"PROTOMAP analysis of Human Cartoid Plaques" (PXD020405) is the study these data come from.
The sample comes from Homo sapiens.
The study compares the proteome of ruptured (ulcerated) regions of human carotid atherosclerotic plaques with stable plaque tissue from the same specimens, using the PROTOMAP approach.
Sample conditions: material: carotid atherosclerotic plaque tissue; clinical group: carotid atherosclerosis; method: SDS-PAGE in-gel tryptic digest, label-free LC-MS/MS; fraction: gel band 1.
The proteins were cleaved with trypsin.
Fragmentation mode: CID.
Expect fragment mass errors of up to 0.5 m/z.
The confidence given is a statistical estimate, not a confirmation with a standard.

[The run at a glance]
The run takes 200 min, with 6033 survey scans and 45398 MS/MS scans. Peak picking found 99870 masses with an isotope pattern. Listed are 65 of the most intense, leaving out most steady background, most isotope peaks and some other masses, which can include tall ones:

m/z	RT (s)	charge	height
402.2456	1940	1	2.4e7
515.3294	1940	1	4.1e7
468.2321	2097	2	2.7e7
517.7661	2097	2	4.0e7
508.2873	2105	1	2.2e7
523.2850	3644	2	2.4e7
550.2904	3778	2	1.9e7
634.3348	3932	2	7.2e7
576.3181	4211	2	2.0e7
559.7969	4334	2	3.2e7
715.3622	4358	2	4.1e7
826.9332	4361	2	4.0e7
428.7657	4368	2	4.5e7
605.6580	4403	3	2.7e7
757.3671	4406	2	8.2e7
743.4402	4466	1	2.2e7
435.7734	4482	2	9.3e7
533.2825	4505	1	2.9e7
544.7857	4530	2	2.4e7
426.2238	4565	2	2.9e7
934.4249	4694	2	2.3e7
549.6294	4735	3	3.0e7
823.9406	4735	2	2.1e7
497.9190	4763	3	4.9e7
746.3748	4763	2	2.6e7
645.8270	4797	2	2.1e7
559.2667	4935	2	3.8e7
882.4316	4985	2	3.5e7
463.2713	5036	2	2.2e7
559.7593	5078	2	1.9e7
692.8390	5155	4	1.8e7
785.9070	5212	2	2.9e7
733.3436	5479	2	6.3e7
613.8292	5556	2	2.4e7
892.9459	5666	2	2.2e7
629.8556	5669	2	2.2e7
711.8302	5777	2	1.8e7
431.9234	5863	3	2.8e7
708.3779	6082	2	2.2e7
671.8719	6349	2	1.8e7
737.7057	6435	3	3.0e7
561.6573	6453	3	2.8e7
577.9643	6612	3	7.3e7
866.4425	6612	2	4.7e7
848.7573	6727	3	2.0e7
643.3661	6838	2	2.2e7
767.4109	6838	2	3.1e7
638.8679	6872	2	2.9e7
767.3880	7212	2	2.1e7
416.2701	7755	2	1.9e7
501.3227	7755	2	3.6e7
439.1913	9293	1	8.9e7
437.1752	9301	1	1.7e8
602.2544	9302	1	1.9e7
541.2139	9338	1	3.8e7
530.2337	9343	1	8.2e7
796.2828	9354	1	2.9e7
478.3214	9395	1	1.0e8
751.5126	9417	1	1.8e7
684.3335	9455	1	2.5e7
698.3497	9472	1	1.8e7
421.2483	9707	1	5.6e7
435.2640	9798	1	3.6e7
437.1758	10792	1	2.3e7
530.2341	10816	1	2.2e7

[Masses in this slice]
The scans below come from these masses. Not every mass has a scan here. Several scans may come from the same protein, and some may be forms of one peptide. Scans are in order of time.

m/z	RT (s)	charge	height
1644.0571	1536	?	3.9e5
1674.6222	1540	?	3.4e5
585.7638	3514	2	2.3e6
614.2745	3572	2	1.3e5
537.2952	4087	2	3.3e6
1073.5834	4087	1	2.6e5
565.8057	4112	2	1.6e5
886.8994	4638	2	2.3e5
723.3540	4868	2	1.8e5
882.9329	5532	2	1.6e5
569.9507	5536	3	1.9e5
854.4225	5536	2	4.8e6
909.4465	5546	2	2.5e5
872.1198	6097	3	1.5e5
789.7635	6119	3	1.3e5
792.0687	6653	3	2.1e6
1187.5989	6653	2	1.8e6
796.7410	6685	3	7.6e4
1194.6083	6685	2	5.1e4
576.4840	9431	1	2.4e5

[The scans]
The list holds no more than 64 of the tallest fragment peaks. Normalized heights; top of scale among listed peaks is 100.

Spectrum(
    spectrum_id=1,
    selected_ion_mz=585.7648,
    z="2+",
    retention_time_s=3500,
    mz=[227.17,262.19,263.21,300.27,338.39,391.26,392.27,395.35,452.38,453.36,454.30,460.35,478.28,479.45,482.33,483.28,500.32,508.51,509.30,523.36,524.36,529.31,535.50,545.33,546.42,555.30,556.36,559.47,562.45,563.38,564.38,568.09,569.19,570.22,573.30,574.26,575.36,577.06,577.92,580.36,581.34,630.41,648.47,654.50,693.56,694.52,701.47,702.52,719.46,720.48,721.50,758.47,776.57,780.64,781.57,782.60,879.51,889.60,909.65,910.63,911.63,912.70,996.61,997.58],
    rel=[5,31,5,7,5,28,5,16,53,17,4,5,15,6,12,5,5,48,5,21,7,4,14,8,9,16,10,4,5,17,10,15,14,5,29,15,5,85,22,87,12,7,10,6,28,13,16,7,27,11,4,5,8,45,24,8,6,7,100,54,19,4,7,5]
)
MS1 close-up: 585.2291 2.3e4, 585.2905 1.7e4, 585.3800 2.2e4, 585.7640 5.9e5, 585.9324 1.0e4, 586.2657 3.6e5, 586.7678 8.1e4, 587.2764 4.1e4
First choice: TC(+57.02)ESLGAGGYR, high
Source protein: Basement membrane-specific heparan sulfate proteoglycan core protein (HSPG2, P98160)
Assignments: y2 (338.39), y3 (395.35), y4 (452.38), y5 (523.36), y6 (580.36), y7 (693.56), y8 (780.64), y9 (909.65), y10++ (535.50), b2 (262.19), b3 (391.26), b4 (478.28), b6 (648.47), b7 (719.46), b8 (776.57), b10 (996.61), y6-H2O (562.45), b4-H2O (460.35), b5-H2O (573.30), b6-H2O (630.41), b7-H2O (701.47), b8-H2O (758.47), y6-NH3 or a5 (563.38), prec-H2O++ (577.06), b3 isotope (392.27), y4 isotope (453.36), b4 isotope (479.45), y5 isotope (524.36), y6 isotope (581.34), y7 isotope (694.52), b7-H2O isotope (702.52), b7 isotope (720.48), y8 isotope (781.57), y9 isotope (910.63), b10 isotope (997.58)

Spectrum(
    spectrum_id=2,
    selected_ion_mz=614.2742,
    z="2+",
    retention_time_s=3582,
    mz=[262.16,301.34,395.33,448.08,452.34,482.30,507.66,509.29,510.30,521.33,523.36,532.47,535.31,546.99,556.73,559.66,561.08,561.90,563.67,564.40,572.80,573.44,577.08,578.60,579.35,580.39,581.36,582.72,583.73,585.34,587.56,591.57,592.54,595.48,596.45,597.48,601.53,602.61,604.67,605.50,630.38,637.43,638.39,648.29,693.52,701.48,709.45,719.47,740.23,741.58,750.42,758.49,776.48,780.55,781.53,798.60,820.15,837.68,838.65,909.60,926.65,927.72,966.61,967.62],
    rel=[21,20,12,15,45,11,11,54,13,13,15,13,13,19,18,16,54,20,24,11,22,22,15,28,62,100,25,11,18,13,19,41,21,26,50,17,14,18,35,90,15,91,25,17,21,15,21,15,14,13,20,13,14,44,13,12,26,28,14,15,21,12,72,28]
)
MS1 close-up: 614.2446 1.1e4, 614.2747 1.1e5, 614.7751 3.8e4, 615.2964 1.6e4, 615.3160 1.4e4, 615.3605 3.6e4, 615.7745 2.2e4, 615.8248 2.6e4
Against scan 1, the neutral mass is about 57.02 Da heavier. The peaks in common include that scan's b2, y3, y4, y5, y6, y7 and y8. Shifted by that mass: that scan's b3 to 448.08, b4 to 535.31, b7 to 776.48, y9 to 966.61.
First choice: TC(+57.02)E(+57.02)SLGAGGYR, medium
Source protein: Basement membrane-specific heparan sulfate proteoglycan core protein (HSPG2, P98160), if the peptide is right
Assignments: y3 (395.33), y4 (452.34), y5 (523.36), y6 (580.39), y7 (693.52), y8 (780.55), y9 (966.61), b2 (262.16), b3 (448.08), b4 (535.31), b5 (648.29), b7 (776.48), b5-H2O (630.38), b7-H2O (758.49), prec-H2O++ (605.50), y6 isotope (581.36), y8 isotope (781.53), y9 isotope (967.62)

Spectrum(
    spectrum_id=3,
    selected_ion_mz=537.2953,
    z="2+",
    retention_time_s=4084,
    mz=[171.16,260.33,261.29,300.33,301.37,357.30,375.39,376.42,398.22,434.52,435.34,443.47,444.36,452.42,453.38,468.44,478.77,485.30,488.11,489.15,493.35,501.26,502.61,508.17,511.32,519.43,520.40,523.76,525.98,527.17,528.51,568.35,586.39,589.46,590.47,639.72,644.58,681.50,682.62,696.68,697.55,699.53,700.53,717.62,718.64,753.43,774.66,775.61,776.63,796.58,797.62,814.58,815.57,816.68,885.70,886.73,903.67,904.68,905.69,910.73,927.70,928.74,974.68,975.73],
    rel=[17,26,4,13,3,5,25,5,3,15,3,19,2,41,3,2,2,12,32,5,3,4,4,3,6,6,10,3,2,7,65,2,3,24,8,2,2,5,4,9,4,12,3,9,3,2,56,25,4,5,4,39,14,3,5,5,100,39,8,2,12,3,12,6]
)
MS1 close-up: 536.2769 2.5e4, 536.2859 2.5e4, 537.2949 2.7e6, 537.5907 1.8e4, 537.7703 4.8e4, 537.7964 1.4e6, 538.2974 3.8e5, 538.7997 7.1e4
First choice: VAEGQTLDLK, high
Source protein: Basement membrane-specific heparan sulfate proteoglycan core protein (HSPG2, P98160)
Assignments: y2 (260.33), y3 (375.39), y5 (589.46), y6 (717.62), y7 (774.66), y8 (903.67), y8++ (452.42), y9 (974.68), y9++ (488.11), b2 (171.16), b3 (300.33), b4 (357.30), b5 (485.30), b6 (586.39), b7 (699.53), b8 (814.58), b9 (927.70), y8-H2O (885.70), y8-H2O++ (443.47), b5-NH3 (468.44), b6-H2O (568.35), b7-H2O (681.50), b8-H2O (796.58), prec-H2O++ (528.51), y3 isotope (376.42), y5 isotope (590.47), y6 isotope (718.64), y7 isotope (775.61), b8 isotope (815.57), y8 isotope (904.68), b9 isotope (928.74), y9 isotope (975.73)

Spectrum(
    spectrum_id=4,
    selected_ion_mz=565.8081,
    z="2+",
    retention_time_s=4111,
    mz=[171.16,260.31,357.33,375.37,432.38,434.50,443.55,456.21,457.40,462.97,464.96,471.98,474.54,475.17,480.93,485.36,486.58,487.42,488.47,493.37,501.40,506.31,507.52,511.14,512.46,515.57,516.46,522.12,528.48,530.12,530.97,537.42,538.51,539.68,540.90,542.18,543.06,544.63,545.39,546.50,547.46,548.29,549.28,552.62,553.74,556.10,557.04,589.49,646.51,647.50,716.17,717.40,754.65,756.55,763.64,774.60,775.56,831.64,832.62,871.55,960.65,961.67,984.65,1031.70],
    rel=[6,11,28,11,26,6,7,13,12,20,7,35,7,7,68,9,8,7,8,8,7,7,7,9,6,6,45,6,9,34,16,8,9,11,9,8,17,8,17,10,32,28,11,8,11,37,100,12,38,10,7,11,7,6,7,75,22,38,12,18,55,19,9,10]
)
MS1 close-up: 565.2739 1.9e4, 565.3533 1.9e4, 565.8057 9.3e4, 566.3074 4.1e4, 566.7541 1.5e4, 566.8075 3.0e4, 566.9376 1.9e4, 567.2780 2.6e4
Compared with scan 3, the neutral mass is about 57.03 Da heavier. Recurring here: scan 3's b2, b4, b5 and y2. Shifted by that mass: that scan's b8 to 871.55, b9 to 984.65, y3 to 432.38, y5 to 646.51, y6 to 774.60.
First choice: VAEGQTLD(+57.02)LK, low; alternatively VAE(+57.02)GQTLDLK, very low
Positional isomers that this scan does not fully resolve.
Source protein: Basement membrane-specific heparan sulfate proteoglycan core protein (HSPG2, P98160), if the peptide is right
Assignments under the best match: y2 (260.31), y3 (432.38), y4 (545.39), y5 (646.51), y6 (774.60), y7 (831.64), y8 (960.65), y8++ (480.93), y9 (1031.70), y9++ (516.46), b2 (171.16), b4 (357.33), b5 (485.36), b8 (871.55), b9 (984.65), y4-NH3 (528.48), y6-H2O (756.55), y8-H2O++ (471.98), prec-H2O++ (557.04), y5 isotope (647.50), y6 isotope (775.56), y7 isotope (832.62), y8 isotope (961.67)

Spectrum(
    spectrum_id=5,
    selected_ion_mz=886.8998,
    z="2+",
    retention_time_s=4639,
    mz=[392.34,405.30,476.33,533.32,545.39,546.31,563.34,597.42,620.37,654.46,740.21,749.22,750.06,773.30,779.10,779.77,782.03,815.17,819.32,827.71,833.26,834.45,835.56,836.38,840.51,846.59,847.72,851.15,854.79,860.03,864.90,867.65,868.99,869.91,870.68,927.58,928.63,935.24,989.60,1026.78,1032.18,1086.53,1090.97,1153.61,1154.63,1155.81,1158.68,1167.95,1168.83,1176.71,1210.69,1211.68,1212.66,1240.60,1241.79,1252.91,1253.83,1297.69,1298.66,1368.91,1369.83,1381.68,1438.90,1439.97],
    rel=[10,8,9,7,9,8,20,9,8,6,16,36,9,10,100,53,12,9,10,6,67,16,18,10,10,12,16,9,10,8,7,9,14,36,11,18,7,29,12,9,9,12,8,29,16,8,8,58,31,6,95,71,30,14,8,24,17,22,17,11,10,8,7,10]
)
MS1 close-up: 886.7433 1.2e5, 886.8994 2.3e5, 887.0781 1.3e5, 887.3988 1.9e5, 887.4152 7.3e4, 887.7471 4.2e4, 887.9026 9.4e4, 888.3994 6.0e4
First choice: LYQASPADSGE(+57.02)YVC(+57.02)R, medium
Source protein: Basement membrane-specific heparan sulfate proteoglycan core protein (HSPG2, P98160), if the peptide is right
Assignments: y4 (597.42), y6 (840.51), y7 (927.58), y10 (1210.69), y11 (1297.69), y12 (1368.91), y13++ (749.22), b3 (405.30), b4 (476.33), b5 (563.34), b8 (846.59), b11 (1176.71), b13 (1438.90), b5-H2O (545.39), b11-H2O (1158.68), y7 isotope (928.63), y10 isotope (1211.68), y11 isotope (1298.66), y12 isotope (1369.83)

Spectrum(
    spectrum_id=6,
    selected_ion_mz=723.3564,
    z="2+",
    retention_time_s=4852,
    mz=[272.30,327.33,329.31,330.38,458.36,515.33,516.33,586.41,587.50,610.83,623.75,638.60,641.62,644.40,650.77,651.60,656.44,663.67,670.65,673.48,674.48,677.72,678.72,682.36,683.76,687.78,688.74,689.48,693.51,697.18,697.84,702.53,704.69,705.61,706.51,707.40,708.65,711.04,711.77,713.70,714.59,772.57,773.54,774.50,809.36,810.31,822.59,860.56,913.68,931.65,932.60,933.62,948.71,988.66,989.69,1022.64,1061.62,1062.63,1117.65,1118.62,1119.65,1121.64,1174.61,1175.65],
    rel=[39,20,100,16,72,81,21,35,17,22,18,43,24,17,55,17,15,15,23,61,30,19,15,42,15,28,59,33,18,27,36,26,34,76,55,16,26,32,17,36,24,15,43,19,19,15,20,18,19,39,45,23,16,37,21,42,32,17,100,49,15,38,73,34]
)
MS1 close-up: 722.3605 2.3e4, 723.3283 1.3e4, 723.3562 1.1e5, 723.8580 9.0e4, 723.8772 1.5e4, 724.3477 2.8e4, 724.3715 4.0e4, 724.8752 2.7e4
First choice: unassigned

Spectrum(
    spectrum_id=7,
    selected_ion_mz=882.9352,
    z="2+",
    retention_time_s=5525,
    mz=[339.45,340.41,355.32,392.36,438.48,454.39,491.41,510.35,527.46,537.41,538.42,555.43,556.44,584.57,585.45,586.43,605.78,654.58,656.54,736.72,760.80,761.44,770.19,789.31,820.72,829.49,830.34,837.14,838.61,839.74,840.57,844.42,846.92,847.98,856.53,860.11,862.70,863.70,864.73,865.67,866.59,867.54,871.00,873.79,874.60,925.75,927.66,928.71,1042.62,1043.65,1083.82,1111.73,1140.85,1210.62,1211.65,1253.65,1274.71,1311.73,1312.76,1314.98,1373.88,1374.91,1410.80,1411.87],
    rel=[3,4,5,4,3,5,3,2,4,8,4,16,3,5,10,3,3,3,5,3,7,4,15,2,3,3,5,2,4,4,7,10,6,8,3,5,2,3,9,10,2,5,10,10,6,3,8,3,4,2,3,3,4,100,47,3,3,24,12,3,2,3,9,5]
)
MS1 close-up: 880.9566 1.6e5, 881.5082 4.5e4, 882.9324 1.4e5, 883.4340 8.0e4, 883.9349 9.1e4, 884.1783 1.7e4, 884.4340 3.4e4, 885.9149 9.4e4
First choice: not identified

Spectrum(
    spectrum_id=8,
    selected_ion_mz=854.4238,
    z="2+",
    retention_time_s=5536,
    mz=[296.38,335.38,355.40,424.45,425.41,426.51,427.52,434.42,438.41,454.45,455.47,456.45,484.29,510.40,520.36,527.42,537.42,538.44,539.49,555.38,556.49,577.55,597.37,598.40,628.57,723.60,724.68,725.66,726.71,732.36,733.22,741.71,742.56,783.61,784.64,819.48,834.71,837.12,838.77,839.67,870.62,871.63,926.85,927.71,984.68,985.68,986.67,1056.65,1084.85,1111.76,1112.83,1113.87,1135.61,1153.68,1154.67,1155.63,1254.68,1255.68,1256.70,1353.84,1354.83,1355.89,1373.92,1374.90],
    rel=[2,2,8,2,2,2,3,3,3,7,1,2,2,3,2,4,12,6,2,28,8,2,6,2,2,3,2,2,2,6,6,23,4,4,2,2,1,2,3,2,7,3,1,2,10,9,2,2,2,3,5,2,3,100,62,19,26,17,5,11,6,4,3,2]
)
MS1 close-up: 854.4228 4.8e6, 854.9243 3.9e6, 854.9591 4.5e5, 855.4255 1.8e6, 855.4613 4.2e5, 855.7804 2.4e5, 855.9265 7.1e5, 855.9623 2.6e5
First choice: LLQVTPADSGEYVC(+57.02)R, high
Source protein: Basement membrane-specific heparan sulfate proteoglycan core protein (HSPG2, P98160)
Assignments: y2 (335.38), y3 (434.42), y4 (597.37), y6 (783.61), y7 (870.62), y9 (1056.65), y10 (1153.68), y11 (1254.68), y12 (1353.84), y13++ (741.71), b3 (355.40), b4 (454.45), b5 (555.38), b7 (723.60), b8 (838.77), b11 (1111.76), b13 (1373.92), y10-H2O (1135.61), b5-H2O (537.42), a5 (527.42), b4 isotope (455.47), b5 isotope (556.49), y4 isotope (598.40), y6 isotope (784.64), b8 isotope (839.67), y7 isotope (871.63), y10 isotope (1154.67), y11 isotope (1255.68), y12 isotope (1354.83), b13 isotope (1374.90)

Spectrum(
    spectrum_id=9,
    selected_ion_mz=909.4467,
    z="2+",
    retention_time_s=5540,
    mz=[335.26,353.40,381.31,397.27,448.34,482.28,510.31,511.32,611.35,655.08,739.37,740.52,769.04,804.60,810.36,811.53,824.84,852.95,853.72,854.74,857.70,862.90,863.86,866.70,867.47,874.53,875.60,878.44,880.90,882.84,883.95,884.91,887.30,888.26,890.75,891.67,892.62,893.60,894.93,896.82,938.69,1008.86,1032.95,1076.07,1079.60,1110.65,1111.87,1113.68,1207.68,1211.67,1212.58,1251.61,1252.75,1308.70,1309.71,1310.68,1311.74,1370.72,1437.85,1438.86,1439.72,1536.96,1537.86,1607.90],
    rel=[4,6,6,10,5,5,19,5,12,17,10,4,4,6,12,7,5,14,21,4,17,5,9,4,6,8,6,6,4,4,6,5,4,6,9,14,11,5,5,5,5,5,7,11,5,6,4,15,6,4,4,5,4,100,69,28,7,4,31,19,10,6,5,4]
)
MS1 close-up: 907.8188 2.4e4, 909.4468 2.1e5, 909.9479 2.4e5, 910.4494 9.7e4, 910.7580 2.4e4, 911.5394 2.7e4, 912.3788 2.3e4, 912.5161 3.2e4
First choice: LPAVEPTD(+57.02)QAQYLC(+57.02)R, fairly high
Source protein: Basement membrane-specific heparan sulfate proteoglycan core protein (HSPG2, P98160)
Assignments: y2 (335.26), y3 (448.34), y4 (611.35), y5 (739.37), y6 (810.36), y8 (1110.65), y9 (1211.67), y10 (1308.70), y10++ (655.08), y11 (1437.85), y12++ (769.04), y13 (1607.90), y13++ (804.60), y14++ (852.95), b4 (381.31), b5 (510.31), b10 (1079.60), b11 (1207.68), b12 (1370.72), a4 (353.40), a5 (482.28), b5 isotope (511.32), y5 isotope (740.52), y6 isotope (811.53), y10 isotope (1309.71), y11 isotope (1438.86)

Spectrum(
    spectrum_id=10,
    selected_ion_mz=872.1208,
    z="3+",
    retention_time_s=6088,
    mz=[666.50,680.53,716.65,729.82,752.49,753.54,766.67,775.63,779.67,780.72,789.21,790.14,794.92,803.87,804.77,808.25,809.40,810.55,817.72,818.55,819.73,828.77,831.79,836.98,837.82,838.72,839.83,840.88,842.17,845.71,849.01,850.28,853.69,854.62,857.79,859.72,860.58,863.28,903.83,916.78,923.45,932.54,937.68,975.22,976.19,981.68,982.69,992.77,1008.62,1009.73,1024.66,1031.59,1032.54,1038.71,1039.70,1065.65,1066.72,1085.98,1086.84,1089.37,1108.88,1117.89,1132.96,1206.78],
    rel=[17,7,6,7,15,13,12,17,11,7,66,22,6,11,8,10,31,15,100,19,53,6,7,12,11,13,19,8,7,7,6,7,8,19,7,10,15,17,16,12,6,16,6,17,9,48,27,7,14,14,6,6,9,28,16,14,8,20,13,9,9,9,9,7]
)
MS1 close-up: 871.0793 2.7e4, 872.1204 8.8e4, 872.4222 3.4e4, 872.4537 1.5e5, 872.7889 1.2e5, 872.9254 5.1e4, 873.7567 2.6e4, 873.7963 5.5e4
First choice: LRSPVISIDPPSSTVQQGQD(+57.02)ASFK, very low
Source protein: Basement membrane-specific heparan sulfate proteoglycan core protein (HSPG2, P98160), if the peptide is right
Assignments: y6 (752.49), y7 (809.40), y9 (1065.65), y15++ (817.72), y18++ (975.22), y19++ (1031.59), b6 (666.50), b9 (981.68), b15++ (775.63), b16++ (839.83), b17++ (903.83), b21++ (1117.89), b15-H2O++ (766.67), y7 isotope (810.55), b9 isotope (982.69), y9 isotope (1066.72)

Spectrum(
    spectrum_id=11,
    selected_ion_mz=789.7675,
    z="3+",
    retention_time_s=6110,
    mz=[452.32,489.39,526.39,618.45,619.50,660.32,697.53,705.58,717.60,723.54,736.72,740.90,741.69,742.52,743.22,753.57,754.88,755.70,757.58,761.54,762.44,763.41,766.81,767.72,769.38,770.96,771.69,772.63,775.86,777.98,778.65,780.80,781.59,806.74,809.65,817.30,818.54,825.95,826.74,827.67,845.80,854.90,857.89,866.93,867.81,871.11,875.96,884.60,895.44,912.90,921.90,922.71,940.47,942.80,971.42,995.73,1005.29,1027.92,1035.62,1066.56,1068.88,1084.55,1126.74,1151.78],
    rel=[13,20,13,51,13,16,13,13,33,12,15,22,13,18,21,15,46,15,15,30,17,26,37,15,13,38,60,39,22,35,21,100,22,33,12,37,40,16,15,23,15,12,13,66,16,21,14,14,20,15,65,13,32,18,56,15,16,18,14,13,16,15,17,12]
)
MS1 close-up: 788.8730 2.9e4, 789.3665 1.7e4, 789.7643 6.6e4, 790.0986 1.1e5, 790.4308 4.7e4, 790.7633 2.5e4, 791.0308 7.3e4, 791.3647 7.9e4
First choice: AELLVTEAPSKPITVTVEE(+57.02)QR, low; alternatively AELLVTEAPSKPITVTVE(+57.02)EQR, very low
Positional isomers that this scan does not fully resolve.
Source protein: Basement membrane-specific heparan sulfate proteoglycan core protein (HSPG2, P98160), if the peptide is right
Assignments under the best match: y3 (489.39), y4 (618.45), y5 (717.60), y6 (818.54), y13++ (770.96), y14++ (806.74), y15++ (871.11), y16++ (921.90), y17++ (971.42), y18++ (1027.92), y19++ (1084.55), b5 (526.39), b8 (827.67), b15++ (775.86), b17++ (875.96), b18++ (940.47), b8-H2O (809.65), b16-H2O++ (817.30), y4 isotope (619.50)

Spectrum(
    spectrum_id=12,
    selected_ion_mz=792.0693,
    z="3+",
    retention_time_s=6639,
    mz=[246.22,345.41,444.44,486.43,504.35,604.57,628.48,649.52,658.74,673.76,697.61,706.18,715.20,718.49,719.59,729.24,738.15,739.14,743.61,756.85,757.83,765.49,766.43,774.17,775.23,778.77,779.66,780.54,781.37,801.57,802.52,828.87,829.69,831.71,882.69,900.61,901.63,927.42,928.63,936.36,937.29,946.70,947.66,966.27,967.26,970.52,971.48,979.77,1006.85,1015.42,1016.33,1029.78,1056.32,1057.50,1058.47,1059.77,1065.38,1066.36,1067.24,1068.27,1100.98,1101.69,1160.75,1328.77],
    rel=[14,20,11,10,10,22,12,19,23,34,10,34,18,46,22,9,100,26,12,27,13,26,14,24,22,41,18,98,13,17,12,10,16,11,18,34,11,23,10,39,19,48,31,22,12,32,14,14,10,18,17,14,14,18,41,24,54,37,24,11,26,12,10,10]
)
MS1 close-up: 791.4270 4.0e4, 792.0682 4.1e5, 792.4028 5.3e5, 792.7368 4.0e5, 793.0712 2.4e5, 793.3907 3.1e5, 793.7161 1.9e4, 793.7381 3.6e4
First choice: IESSSPTVVEGQTLDLNC(+57.02)VVAR, high
Source protein: Basement membrane-specific heparan sulfate proteoglycan core protein (HSPG2, P98160)
Assignments: y2 (246.22), y3 (345.41), y4 (444.44), y5 (604.57), y6 (718.49), y7 (831.71), y8 (946.70), y9 (1059.77), y10 (1160.75), y12++ (673.76), y13++ (738.15), y17++ (936.36), y18++ (979.77), b5 (504.35), b8 (801.57), b9 (900.61), b10 (1029.78), b13++ (658.74), b14++ (715.20), b18++ (966.27), b20++ (1065.38), b21++ (1100.98), b5-H2O (486.43), b9-H2O (882.69), b13-H2O++ (649.52), b14-H2O++ (706.18), b19-H2O++ (1006.85), b20-H2O++ (1056.32), y6 isotope (719.59), b9 isotope (901.63), y8 isotope (947.66)

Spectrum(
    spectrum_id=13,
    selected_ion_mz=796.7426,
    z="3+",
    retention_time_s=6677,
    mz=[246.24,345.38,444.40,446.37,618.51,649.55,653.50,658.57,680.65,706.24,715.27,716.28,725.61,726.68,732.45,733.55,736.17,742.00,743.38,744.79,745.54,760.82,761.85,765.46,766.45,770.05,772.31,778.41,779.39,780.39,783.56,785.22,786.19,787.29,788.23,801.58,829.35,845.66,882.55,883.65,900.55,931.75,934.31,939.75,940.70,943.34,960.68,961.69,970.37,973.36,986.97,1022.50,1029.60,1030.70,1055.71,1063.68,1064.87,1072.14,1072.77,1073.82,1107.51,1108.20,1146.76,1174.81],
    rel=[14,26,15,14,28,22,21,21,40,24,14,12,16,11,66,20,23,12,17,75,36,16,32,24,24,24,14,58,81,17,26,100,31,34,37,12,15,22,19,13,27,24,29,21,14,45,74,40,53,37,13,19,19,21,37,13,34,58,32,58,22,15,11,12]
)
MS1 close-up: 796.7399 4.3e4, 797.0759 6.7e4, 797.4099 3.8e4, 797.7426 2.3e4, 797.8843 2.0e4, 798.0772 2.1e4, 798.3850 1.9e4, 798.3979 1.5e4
Against scan 12, this peptide measures about 14.02 Da heavier. Recurring here: scan 12's b8, b9, b10, b13++, b14++, y2, y3 and y4. Moved by the same mass, divided by the ion's charge: scan 12's b18++ to 973.36, b20++ to 1072.14, y5 to 618.51, y6 to 732.45, y7 to 845.66.
First choice: IESSSPTVVEGQTLDLNC(+71.04)VVAR, fairly high
Source protein: Basement membrane-specific heparan sulfate proteoglycan core protein (HSPG2, P98160)
Assignments: y2 (246.24), y3 (345.38), y4 (444.40), y5 (618.51), y6 (732.45), y7 (845.66), y8 (960.68), y10 (1174.81), y12++ (680.65), y13++ (744.79), y17++ (943.34), y18++ (986.97), b8 (801.58), b9 (900.55), b10 (1029.60), b13++ (658.57), b14++ (715.27), b16++ (829.35), b18++ (973.36), b19++ (1022.50), b20++ (1072.14), y13-H2O++ (736.17), y17-H2O++ (934.31), b8-H2O (783.56), b9-H2O (882.55), b13-H2O++ (649.55), b14-H2O++ (706.24), y9 or y20++ (1073.82), y6 isotope (733.55), b9-H2O isotope (883.65), y8 isotope (961.69)

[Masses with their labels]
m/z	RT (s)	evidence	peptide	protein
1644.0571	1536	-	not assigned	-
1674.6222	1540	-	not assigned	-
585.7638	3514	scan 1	TC(+57.02)ESLGAGGYR	HSPG2
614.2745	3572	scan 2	TC(+57.02)E(+57.02)SLGAGGYR (uncertain)	HSPG2, if the peptide is right
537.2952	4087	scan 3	VAEGQTLDLK	HSPG2
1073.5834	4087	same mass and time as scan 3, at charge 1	VAEGQTLDLK	HSPG2
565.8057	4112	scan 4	VAEGQTLD(+57.02)LK (uncertain)	HSPG2, if the peptide is right
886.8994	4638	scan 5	LYQASPADSGE(+57.02)YVC(+57.02)R (uncertain)	HSPG2, if the peptide is right
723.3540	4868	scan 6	not assigned	-
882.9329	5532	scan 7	not assigned	-
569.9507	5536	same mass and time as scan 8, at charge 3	LLQVTPADSGEYVC(+57.02)R	HSPG2
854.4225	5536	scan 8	LLQVTPADSGEYVC(+57.02)R	HSPG2
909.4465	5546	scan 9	LPAVEPTD(+57.02)QAQYLC(+57.02)R	HSPG2
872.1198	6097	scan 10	LRSPVISIDPPSSTVQQGQD(+57.02)ASFK (only a guess)	HSPG2, if the peptide is right
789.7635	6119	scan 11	AELLVTEAPSKPITVTVEE(+57.02)QR (uncertain)	HSPG2, if the peptide is right
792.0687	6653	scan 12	IESSSPTVVEGQTLDLNC(+57.02)VVAR	HSPG2
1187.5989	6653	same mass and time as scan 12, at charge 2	IESSSPTVVEGQTLDLNC(+57.02)VVAR	HSPG2
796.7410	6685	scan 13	IESSSPTVVEGQTLDLNC(+71.04)VVAR	HSPG2
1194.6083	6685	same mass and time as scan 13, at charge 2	IESSSPTVVEGQTLDLNC(+71.04)VVAR	HSPG2
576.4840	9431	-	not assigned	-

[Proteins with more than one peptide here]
- Scans 1, 3, 8, 9, 12 and 13: 5 peptides of Basement membrane-specific heparan sulfate proteoglycan core protein (HSPG2, P98160). These scans cover residues 1627-1637, 1920-1934, 2490-2504, 2634-2655 and 2838-2847 of its 4391 residues. Scans 2, 4, 5, 10 and 11 may belong here too.